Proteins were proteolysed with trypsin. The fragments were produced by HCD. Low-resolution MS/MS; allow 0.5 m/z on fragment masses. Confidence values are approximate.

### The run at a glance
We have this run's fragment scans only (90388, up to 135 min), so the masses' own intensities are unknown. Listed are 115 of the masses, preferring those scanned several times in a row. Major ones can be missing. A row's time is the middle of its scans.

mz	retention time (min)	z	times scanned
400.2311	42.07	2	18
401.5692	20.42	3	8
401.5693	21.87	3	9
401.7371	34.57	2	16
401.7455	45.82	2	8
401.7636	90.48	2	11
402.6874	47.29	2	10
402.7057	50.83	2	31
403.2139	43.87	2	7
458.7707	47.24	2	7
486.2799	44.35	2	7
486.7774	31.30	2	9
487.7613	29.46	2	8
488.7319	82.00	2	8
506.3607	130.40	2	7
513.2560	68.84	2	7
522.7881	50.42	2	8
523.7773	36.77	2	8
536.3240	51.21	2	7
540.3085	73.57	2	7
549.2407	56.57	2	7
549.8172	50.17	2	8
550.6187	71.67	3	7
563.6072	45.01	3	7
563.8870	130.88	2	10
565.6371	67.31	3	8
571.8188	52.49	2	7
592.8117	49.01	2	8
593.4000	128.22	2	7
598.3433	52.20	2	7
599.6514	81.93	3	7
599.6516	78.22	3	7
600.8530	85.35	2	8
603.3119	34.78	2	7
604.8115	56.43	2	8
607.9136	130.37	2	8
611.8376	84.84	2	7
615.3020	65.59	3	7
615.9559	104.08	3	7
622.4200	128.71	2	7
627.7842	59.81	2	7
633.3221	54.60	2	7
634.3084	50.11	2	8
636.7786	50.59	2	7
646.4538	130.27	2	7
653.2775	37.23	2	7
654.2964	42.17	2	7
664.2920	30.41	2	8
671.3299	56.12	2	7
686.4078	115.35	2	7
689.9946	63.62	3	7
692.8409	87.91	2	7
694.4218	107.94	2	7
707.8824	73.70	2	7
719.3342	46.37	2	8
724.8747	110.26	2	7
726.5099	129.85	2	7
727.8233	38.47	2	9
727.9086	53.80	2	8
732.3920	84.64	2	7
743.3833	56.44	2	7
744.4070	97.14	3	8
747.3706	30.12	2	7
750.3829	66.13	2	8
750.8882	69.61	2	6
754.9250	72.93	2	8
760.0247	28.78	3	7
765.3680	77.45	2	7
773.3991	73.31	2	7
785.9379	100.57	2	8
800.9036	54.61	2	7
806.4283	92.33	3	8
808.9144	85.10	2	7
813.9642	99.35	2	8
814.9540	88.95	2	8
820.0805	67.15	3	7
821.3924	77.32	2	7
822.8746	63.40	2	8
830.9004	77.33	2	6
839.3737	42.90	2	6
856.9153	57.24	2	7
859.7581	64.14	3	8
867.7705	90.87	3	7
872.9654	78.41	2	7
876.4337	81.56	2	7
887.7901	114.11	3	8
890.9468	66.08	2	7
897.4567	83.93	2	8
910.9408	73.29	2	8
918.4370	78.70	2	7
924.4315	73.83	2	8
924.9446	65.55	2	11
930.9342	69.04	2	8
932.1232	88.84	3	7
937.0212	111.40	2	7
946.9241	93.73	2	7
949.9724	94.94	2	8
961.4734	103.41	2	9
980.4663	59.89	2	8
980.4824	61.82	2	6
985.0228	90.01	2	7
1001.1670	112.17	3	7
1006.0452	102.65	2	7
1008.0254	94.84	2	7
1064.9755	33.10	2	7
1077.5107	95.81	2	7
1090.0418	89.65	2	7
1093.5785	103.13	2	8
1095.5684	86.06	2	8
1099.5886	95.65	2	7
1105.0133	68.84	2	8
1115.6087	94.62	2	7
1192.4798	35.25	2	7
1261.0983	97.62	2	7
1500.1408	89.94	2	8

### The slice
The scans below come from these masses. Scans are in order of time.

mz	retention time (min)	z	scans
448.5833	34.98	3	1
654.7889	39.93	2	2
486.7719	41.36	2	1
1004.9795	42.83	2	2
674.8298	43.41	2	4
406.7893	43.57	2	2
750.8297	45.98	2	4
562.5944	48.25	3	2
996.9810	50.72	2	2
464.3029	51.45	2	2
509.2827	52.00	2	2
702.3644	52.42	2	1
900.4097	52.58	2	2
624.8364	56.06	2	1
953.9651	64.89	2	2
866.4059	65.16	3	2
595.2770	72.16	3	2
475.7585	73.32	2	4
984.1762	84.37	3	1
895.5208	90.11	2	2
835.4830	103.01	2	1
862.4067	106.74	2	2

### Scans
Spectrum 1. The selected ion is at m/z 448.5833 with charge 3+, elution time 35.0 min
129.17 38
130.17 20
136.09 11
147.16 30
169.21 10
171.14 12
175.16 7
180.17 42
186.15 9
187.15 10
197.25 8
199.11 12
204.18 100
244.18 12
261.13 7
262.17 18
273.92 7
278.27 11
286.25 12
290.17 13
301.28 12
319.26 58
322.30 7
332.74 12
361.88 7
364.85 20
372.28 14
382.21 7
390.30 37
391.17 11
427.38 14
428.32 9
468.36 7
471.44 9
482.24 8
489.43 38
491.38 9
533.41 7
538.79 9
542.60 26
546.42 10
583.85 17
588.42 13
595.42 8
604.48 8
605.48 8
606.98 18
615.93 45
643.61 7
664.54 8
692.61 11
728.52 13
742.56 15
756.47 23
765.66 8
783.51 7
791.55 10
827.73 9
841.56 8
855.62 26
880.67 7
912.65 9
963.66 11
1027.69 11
Match: LM[Oxidation]ERPIVVAN[Deamidated]GK
Match confidence: 99%
What each peak is: 204.18 -> y2 | 319.26 -> y3 | 615.93 -> y11^2 | 129.17 -> y1-H2O | 489.43 -> y5 | 390.30 -> y4 or b3 | 147.16 -> y1 | 855.62 -> b7 | 542.60 -> y10^2 | 756.47 -> b6 | 606.98 -> y11-H2O^2 | 372.28 -> b3-H2O or y4-H2O | 588.42 -> y6 | 301.28 -> y3-H2O | 187.15 -> y2-NH3 | 546.42 -> b4 | 471.44 -> y5-H2O | 273.92 -> b4^2 | 533.41 -> y10-H2O^2 | 643.61 -> b5 | 322.30 -> b5^2 | 261.13 -> b2

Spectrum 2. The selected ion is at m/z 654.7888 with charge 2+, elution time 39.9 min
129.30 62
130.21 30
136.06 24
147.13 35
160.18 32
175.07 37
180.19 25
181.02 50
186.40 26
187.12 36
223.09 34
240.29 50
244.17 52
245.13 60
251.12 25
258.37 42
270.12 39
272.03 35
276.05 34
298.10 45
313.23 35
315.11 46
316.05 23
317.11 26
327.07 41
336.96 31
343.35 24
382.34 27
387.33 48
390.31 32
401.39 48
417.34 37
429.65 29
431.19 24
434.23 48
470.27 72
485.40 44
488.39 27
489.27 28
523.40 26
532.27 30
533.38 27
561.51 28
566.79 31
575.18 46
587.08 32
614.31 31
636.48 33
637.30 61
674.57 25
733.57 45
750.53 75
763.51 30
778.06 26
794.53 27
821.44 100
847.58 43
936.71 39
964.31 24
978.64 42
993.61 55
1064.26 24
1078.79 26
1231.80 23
Match: EDAGDAAEQFQK
Match confidence: 99%
What each peak is: 821.44 -> y7 | 750.53 -> y6 | 470.27 -> b5-H2O | 129.30 -> y1-H2O | 245.13 -> b2 | 993.61 -> y9 | 936.71 -> y8 | 147.13 -> y1 | 488.39 -> b5

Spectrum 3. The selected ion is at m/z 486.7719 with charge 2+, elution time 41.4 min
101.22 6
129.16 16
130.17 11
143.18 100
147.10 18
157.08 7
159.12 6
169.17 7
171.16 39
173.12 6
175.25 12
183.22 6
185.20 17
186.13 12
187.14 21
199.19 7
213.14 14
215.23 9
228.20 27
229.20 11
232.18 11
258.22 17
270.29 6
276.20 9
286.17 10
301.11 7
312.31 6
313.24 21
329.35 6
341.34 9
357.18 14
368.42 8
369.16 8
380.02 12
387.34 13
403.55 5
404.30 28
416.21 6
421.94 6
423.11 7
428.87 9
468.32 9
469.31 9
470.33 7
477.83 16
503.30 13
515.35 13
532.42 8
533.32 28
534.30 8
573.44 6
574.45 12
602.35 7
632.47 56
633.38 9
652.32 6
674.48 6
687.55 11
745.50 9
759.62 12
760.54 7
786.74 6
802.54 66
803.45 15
Match: GLGLVEQEK
Match confidence: 99%
What each peak is: 143.18 -> a2 | 802.54 -> y7 | 632.47 -> y5 | 171.16 -> b2 | 533.32 -> y4 | 404.30 -> y3 | 228.20 -> b3 | 313.24 -> a4 | 147.10 -> y1 | 258.22 -> y2-H2O or y4-H2O^2 | 477.83 -> precursor-H2O^2 | 129.16 -> y1-H2O | 803.45 -> y7 13C | 633.38 -> y5 13C | 341.34 -> b4 | 276.20 -> y2 | 745.50 -> y6 | 534.30 -> y4 13C

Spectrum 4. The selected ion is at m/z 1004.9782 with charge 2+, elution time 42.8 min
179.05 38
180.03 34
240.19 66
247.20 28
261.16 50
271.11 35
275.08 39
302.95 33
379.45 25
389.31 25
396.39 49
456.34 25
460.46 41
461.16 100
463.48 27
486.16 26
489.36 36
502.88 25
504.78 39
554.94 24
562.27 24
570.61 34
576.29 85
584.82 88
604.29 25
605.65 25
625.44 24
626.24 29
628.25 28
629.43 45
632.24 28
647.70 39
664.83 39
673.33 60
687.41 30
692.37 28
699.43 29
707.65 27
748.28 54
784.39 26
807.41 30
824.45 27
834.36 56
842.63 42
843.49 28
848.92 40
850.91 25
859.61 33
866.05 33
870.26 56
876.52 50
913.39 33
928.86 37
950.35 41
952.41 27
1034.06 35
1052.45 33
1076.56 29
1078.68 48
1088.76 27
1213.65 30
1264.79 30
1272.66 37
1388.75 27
Match: IM[Oxidation]QATADSVTVQTADGEQK
Match confidence: 99%
What each peak is: 461.16 -> y4 | 576.29 -> y5 | 834.36 -> b8 | 748.28 -> y7 | 261.16 -> b2 | 876.52 -> y8 | 460.46 -> b4 | 275.08 -> y2 | 1076.56 -> y10 | 632.24 -> b6 | 604.29 -> a6 | 389.31 -> b3

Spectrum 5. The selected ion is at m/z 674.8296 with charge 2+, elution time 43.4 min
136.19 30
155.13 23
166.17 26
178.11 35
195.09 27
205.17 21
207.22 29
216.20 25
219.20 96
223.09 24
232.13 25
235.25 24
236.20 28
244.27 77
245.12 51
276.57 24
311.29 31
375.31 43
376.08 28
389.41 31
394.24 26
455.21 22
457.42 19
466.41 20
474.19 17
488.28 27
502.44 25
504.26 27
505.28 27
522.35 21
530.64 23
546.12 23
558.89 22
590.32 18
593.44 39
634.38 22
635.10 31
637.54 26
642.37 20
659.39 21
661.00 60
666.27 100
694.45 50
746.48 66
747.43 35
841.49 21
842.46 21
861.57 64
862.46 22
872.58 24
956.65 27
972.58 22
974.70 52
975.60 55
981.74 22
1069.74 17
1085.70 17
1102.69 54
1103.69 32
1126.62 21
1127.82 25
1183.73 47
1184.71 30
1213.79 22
Match: M[Oxidation]AGVISDEAGGGIR
Match confidence: 65%
What each peak is: 666.27 -> precursor-H2O^2 | 219.20 -> b2 | 861.57 -> y9 | 974.70 -> y10 | 375.31 -> b4 | 488.28 -> b5 | 956.65 -> y10-H2O | 872.58 -> b9-H2O | 530.64 -> y6 | 862.46 -> y9 13C | 659.39 -> y7 | 642.37 -> y7-NH3

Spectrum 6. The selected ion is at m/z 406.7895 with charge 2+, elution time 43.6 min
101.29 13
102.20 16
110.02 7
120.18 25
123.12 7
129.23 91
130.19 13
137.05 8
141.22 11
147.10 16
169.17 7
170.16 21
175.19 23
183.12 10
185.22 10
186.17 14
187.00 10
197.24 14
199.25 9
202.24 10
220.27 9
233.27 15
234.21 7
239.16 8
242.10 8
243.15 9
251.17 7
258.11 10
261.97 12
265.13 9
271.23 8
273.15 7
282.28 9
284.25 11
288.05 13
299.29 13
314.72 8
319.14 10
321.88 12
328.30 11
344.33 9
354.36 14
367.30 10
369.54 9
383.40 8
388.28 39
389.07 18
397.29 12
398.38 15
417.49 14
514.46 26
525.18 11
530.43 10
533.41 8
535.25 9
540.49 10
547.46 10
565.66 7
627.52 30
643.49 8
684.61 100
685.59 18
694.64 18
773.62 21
Match: KGIILLR
Match confidence: 98%
What each peak is: 684.61 -> y6 | 627.52 -> y5 | 514.46 -> y4 | 175.19 -> y1 | 685.59 -> y6 13C | 186.17 -> b2 | 299.29 -> b3 | 282.28 -> b3-NH3 | 383.40 -> y3-H2O | 169.17 -> b2-NH3

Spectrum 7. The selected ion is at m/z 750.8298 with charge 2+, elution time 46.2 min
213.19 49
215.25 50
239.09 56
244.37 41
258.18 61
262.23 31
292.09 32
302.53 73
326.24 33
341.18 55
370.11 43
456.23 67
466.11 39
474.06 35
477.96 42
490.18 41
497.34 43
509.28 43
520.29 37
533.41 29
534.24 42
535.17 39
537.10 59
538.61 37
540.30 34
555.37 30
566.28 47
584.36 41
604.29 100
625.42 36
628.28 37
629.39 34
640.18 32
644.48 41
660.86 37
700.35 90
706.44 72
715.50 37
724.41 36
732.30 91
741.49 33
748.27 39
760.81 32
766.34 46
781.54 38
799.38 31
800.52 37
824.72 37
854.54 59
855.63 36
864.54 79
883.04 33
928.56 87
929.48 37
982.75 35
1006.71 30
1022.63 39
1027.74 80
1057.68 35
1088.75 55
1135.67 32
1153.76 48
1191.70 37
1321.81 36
Match: ENTEVEVAM[Oxidation]YGDK
Match confidence: 99%
What each peak is: 700.35 -> y6 | 928.56 -> y8 | 1027.74 -> y9 | 456.23 -> b4-H2O | 244.37 -> b2 | 929.48 -> y8 13C | 799.38 -> y7 | 262.23 -> y2 | 555.37 -> b5-H2O

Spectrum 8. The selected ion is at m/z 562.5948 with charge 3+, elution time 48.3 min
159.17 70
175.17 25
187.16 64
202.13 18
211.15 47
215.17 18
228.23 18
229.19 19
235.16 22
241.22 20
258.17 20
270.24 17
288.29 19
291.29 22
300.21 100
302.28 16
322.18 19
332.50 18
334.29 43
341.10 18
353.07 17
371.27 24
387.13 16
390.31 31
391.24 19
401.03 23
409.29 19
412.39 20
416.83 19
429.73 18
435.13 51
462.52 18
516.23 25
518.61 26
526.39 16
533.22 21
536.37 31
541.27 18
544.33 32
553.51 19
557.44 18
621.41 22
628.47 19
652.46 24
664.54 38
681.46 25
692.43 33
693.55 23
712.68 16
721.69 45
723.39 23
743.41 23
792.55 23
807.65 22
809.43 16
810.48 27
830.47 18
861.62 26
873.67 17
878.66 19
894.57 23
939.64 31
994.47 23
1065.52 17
Match: TRYDQQSDAWIM[Oxidation]R
Match confidence: 99%
What each peak is: 159.17 -> imm(W) | 435.13 -> y3 | 211.15 -> b3^2 | 692.43 -> y5 | 536.37 -> b4 | 175.17 -> y1 | 994.47 -> b8 | 894.57 -> y7 | 621.41 -> y4 | 533.22 -> b9^2 | 258.17 -> b2 | 241.22 -> b2-NH3 | 322.18 -> y2 | 1065.52 -> b9

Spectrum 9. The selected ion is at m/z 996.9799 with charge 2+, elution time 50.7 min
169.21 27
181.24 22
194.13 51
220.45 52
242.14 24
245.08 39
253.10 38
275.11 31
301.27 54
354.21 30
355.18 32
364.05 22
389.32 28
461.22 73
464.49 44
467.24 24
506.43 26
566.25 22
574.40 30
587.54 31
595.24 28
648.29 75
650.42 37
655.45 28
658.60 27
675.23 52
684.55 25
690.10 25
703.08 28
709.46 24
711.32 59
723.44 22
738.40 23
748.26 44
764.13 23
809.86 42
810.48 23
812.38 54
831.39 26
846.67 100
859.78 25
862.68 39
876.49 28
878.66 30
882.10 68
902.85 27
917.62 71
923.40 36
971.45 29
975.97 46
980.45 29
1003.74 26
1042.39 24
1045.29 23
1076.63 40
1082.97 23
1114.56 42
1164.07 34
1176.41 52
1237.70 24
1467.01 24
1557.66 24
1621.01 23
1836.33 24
Against scan 4, this peptide measures about 16.00 Da lighter. Shared peaks include that scan's y2, y4, y7, y8 and y10. Shifted by that mass: scan 4's b2 to 245.08.
Match: IMQATADSVTVQTADGEQK
Match confidence: 90%
What each peak is: 461.22 -> y4 | 917.62 -> b9 | 748.26 -> y7 | 1076.63 -> y10 | 245.08 -> b2 | 355.18 -> b3-H2O | 275.11 -> y2 | 876.49 -> y8 | 1621.01 -> y16

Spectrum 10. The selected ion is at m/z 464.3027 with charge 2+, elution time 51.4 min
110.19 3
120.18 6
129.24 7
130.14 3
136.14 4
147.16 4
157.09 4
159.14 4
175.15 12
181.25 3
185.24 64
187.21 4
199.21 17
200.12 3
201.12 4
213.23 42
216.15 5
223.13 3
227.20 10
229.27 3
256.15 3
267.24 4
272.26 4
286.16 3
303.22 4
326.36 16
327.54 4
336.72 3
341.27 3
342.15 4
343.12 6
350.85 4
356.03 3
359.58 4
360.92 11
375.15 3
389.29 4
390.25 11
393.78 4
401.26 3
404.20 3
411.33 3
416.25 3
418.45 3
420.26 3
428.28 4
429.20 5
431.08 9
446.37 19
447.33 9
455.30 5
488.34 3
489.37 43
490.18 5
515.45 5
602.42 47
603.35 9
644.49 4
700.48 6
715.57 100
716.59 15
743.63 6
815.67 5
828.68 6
Match: VILIVSQR
Match confidence: 99%
What each peak is: 715.57 -> y6 | 185.24 -> a2 | 602.42 -> y5 | 489.37 -> y4 | 213.23 -> b2 | 326.36 -> b3 | 716.59 -> y6 13C | 175.15 -> y1 | 390.25 -> y3 | 603.35 -> y5 13C | 828.68 -> y7 | 490.18 -> y4 13C | 303.22 -> y2

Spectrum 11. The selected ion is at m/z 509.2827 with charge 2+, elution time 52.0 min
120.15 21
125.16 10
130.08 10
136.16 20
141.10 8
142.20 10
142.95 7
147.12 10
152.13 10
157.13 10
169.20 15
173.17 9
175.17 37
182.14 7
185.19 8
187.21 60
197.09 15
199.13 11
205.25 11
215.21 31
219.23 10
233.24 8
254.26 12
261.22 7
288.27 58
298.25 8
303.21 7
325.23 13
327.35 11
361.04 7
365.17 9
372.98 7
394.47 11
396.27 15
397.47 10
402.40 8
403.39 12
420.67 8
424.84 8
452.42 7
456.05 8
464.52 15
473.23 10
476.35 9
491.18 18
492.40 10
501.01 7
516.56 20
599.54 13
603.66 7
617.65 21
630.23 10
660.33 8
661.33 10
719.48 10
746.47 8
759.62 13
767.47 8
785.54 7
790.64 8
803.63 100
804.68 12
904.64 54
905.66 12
Match: LTGETLDLR
Match confidence: 99%
What each peak is: 803.63 -> y7 | 187.21 -> a2 | 288.27 -> y2 | 904.64 -> y8 | 175.17 -> y1 | 215.21 -> b2 | 617.65 -> y5 | 516.56 -> y4 | 599.54 -> y5-H2O | 403.39 -> y3 | 804.68 -> y7 13C | 905.66 -> y8 13C | 254.26 -> b3-H2O | 746.47 -> y6 | 402.40 -> y7^2 | 785.54 -> y7-H2O

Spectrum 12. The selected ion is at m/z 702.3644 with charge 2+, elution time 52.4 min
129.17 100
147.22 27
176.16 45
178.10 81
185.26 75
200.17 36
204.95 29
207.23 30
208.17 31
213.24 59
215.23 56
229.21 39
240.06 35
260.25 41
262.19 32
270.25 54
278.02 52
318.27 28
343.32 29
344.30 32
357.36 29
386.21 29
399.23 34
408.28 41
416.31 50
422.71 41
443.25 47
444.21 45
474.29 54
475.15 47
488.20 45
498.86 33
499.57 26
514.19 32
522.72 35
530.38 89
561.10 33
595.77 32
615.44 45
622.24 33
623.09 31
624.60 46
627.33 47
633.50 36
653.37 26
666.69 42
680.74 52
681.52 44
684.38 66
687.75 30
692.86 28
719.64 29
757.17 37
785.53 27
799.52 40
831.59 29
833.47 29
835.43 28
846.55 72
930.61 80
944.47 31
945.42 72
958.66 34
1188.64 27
Match: none found

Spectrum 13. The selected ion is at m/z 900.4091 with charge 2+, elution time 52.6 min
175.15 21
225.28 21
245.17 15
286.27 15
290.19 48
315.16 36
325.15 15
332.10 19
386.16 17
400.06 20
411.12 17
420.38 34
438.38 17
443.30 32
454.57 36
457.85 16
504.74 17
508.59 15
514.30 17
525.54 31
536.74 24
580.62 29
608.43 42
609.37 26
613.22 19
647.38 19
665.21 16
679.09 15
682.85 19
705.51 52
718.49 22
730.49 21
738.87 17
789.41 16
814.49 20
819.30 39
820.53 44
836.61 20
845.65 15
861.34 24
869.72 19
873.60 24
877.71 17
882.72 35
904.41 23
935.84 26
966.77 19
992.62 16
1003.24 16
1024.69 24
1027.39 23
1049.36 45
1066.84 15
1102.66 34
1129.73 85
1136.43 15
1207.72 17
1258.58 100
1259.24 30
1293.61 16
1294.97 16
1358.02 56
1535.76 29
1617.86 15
Match: VTNQVEYM[Oxidation]TADIEDR
Match confidence: 99%
What each peak is: 1258.58 -> y10 | 1129.73 -> y9 | 290.19 -> y2 | 819.30 -> y7 | 315.16 -> b3 | 443.30 -> b4 | 718.49 -> y6 | 175.15 -> y1 | 647.38 -> y5 | 514.30 -> a5 or y4-H2O | 1136.43 -> b10-NH3

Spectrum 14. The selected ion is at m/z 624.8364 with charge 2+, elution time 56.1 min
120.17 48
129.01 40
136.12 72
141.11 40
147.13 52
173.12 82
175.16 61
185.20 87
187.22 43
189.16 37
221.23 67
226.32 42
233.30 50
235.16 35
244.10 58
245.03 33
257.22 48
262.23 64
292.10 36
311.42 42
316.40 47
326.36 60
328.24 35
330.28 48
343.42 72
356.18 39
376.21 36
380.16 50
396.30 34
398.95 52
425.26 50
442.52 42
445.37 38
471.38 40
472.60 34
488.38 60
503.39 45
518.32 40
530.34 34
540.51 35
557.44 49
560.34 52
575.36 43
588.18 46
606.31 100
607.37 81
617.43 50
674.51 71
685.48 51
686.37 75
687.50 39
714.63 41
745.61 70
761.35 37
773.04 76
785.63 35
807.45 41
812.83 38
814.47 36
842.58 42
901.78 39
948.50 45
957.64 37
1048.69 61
Match: QYTAAIIPM[Oxidation]PK
Match confidence: 90%
What each peak is: 136.12 -> imm(Y) | 488.38 -> y4 | 244.10 -> y2 | 147.13 -> y1 | 714.63 -> y6 | 761.35 -> b7 | 957.64 -> y9 | 292.10 -> b2 | 785.63 -> y7

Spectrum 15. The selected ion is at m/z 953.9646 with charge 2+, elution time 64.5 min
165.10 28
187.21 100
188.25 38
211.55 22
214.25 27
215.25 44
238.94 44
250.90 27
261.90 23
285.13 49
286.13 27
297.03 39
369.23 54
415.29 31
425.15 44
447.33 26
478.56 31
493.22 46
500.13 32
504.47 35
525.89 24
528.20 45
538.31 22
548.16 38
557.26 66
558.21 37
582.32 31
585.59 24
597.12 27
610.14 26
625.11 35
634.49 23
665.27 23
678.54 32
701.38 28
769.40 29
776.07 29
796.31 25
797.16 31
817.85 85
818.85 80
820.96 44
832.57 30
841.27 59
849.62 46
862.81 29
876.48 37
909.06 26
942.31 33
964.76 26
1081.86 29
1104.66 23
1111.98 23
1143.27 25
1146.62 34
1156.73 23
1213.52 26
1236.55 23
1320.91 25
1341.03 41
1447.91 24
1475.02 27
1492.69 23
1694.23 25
Match: not identified

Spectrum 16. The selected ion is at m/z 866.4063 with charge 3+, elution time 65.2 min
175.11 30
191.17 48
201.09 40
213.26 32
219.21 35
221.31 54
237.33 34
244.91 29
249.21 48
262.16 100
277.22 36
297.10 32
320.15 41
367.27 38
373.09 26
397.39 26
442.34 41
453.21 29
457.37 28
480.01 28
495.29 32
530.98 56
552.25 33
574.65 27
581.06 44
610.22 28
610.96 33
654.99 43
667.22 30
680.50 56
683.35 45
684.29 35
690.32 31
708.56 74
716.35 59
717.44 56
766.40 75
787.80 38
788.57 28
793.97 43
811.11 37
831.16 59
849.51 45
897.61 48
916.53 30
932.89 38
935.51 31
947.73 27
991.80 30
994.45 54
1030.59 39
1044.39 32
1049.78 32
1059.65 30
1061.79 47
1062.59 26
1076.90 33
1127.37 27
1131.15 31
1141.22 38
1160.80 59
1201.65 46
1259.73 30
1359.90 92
Match: FATC[Carbamidomethyl]LDNDETAAQVETDKQEALK
Match confidence: 99%
What each peak is: 1359.90 -> y12 | 766.40 -> y14^2 | 708.56 -> b6 | 1160.80 -> y10 | 716.35 -> y13^2 or y6 | 831.16 -> y15^2 | 680.50 -> y12^2 | 191.17 -> a2 | 1061.79 -> y9 | 793.97 -> y21^3 | 320.15 -> b3 | 932.89 -> y8 or b17-H2O^2 | 219.21 -> b2 | 1059.65 -> y19^2 | 1062.59 -> y9 13C

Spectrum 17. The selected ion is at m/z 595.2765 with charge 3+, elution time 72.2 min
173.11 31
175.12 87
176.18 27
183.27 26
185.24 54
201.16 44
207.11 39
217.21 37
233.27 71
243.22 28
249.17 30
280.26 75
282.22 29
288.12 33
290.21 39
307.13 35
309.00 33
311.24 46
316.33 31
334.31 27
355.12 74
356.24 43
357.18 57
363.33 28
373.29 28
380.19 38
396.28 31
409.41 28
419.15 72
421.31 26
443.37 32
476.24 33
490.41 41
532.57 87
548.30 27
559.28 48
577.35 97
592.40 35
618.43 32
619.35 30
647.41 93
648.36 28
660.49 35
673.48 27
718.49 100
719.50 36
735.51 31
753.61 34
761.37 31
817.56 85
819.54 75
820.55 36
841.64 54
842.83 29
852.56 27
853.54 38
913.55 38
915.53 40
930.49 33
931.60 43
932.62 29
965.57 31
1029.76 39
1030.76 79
Compared with scan 13, this peptide measures about 16.00 Da lighter. Shared peaks include scan 13's b4, y1, y2, y5, y6 and y7.
Match: VTNQVEYMTADIEDR
Match confidence: 99%
What each peak is: 718.49 -> y6 | 647.41 -> y5 | 532.57 -> y4 | 175.12 -> y1 | 819.54 -> y7 | 419.15 -> y3 | 201.16 -> b2 | 290.21 -> y2 | 719.50 -> y6 13C | 820.55 -> y7 13C | 443.37 -> b4 | 965.57 -> b8 | 173.11 -> a2 | 735.51 -> y12^2 | 648.36 -> y5 13C | 548.30 -> y9-H2O^2 | 183.27 -> b2-H2O

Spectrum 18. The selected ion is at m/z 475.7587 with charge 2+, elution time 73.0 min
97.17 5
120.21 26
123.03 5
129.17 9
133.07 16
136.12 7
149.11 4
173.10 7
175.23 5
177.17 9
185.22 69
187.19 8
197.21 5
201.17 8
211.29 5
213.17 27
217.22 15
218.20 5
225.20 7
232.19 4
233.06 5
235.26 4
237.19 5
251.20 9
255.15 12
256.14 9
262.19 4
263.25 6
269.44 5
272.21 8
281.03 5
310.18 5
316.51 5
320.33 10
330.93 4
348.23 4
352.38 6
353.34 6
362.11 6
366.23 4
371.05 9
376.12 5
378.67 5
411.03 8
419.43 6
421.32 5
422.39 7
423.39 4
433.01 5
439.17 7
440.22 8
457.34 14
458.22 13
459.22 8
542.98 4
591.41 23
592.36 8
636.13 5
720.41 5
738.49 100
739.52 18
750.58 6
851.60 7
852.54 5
Match: VIFDGFPR
Match confidence: 99%
What each peak is: 738.49 -> y6 | 185.22 -> a2 | 213.17 -> b2 | 120.21 -> imm(F) | 591.41 -> y5 | 739.52 -> y6 13C | 457.34 -> b4-H2O | 255.15 -> y2-NH3 | 272.21 -> y2 | 592.36 -> y5 13C | 851.60 -> y7 | 419.43 -> y3 | 720.41 -> y6-H2O | 175.23 -> y1 | 852.54 -> y7 13C

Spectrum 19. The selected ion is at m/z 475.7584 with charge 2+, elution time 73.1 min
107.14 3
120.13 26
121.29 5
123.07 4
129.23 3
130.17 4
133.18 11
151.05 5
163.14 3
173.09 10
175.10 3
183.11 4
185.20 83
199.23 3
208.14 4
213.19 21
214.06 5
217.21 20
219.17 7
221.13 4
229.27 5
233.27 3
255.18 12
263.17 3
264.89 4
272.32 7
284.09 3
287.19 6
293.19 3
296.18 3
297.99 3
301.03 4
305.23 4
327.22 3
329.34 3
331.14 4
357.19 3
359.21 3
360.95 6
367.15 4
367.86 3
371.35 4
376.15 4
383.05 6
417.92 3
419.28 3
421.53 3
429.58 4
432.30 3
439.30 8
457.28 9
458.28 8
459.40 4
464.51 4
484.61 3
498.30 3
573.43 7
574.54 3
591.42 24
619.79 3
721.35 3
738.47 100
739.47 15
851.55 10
Same precursor as scan 18 and at about the same time. Recurring here: scan 18's b2, y2, y3, y5, y6 and y7.
Match: VIFDGFPR
Match confidence: 99%
What each peak is: 738.47 -> y6 | 185.20 -> a2 | 120.13 -> imm(F) | 591.42 -> y5 | 213.19 -> b2 | 739.47 -> y6 13C | 255.18 -> y2-NH3 | 851.55 -> y7 | 457.28 -> b4-H2O | 272.32 -> y2 | 573.43 -> y5-H2O | 574.54 -> y5-H2O 13C | 419.28 -> y3

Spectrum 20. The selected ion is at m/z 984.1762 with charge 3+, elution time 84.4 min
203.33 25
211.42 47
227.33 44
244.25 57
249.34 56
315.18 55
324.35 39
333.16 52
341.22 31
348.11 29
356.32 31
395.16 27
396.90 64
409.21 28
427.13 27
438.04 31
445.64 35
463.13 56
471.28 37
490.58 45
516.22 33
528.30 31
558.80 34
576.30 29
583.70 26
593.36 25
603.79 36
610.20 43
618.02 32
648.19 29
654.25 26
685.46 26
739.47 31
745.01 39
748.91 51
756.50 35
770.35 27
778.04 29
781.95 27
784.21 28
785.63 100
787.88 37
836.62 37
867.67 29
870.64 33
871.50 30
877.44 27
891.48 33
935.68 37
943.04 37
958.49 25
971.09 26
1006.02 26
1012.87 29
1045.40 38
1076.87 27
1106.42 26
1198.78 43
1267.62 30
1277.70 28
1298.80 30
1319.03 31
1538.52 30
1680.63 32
Match: EGKLTEVSYSGNQANALIHLYRAEVGK at M+3
Match confidence: 30%
What each peak is: 315.18 -> b3 | 935.68 -> y8 | 1298.80 -> y11 | 576.30 -> b11^2 | 778.04 -> y14^2 | 971.09 -> y18^2 | 685.46 -> y12^2 | 593.36 -> y10^2

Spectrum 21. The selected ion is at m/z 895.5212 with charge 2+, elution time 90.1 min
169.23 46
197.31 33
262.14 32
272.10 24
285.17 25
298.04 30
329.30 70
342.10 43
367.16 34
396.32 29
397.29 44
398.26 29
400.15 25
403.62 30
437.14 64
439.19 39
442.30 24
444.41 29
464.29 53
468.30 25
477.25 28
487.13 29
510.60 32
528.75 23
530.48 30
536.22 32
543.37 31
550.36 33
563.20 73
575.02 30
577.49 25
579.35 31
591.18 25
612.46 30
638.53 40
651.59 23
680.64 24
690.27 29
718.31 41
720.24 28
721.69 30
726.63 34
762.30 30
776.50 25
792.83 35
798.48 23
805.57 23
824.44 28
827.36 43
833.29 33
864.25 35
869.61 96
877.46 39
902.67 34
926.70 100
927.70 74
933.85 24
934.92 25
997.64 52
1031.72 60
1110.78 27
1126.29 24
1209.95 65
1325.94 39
Match: AIPVTVVLAGPC[Carbamidomethyl]PIVQR
Match confidence: 90%
What each peak is: 926.70 -> y8 | 869.61 -> y7 | 927.70 -> y8 13C | 1209.95 -> y11 | 997.64 -> y9 | 612.46 -> y5 | 1110.78 -> y10 | 285.17 -> y2-H2O | 680.64 -> b7

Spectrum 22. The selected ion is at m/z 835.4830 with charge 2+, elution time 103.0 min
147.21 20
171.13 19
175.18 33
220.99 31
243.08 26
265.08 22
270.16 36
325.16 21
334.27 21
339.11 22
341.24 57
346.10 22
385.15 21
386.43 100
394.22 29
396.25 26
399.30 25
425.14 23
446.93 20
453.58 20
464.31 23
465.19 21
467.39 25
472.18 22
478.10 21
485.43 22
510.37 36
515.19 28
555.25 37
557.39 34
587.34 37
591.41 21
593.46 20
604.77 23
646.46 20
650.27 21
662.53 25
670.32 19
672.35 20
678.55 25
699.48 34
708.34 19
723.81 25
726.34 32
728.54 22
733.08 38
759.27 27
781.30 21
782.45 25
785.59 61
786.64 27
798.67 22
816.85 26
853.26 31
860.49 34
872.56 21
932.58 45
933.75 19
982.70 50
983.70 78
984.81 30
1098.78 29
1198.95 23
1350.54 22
Match: AGLVMTDAIVTLVPAAK
Match confidence: 99%
What each peak is: 386.43 -> y4 | 341.24 -> b4 | 982.70 -> y10 | 555.25 -> b6-H2O | 699.48 -> y7 | 759.27 -> b8 | 467.39 -> y5-H2O | 472.18 -> b5 | 485.43 -> y5 | 798.67 -> y8 | 872.56 -> b9 | 147.21 -> y1 | 670.32 -> b7-H2O

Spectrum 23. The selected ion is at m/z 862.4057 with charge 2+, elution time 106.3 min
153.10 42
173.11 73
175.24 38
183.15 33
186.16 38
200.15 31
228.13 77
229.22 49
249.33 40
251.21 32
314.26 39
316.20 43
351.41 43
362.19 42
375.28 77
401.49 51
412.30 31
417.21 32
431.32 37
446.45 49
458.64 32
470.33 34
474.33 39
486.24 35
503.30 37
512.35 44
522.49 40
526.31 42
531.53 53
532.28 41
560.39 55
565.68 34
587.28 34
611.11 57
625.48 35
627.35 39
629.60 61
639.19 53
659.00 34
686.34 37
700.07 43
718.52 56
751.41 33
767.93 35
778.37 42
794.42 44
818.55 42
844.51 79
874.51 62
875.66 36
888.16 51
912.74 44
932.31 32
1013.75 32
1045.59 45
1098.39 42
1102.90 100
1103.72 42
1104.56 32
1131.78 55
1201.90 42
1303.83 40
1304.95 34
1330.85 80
Match: no reliable match

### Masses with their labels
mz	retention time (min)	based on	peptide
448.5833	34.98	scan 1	LM[Oxidation]ERPIVVAN[Deamidated]GK
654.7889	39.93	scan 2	EDAGDAAEQFQK
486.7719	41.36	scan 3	GLGLVEQEK
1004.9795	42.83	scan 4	IM[Oxidation]QATADSVTVQTADGEQK
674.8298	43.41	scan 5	M[Oxidation]AGVISDEAGGGIR (uncertain)
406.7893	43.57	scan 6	KGIILLR
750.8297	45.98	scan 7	ENTEVEVAM[Oxidation]YGDK
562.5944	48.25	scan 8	TRYDQQSDAWIM[Oxidation]R
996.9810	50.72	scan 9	IMQATADSVTVQTADGEQK
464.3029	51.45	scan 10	VILIVSQR
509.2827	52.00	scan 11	LTGETLDLR
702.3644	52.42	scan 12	unknown
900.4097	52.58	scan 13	VTNQVEYM[Oxidation]TADIEDR
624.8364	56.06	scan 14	QYTAAIIPM[Oxidation]PK
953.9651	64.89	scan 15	unknown
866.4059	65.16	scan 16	FATC[Carbamidomethyl]LDNDETAAQVETDKQEALK
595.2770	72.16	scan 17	VTNQVEYMTADIEDR
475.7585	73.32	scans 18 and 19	VIFDGFPR
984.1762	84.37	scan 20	EGKLTEVSYSGNQANALIHLYRAEVGK at M+3 (only a guess)
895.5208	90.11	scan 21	AIPVTVVLAGPC[Carbamidomethyl]PIVQR
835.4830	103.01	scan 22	AGLVMTDAIVTLVPAAK
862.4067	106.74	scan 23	unknown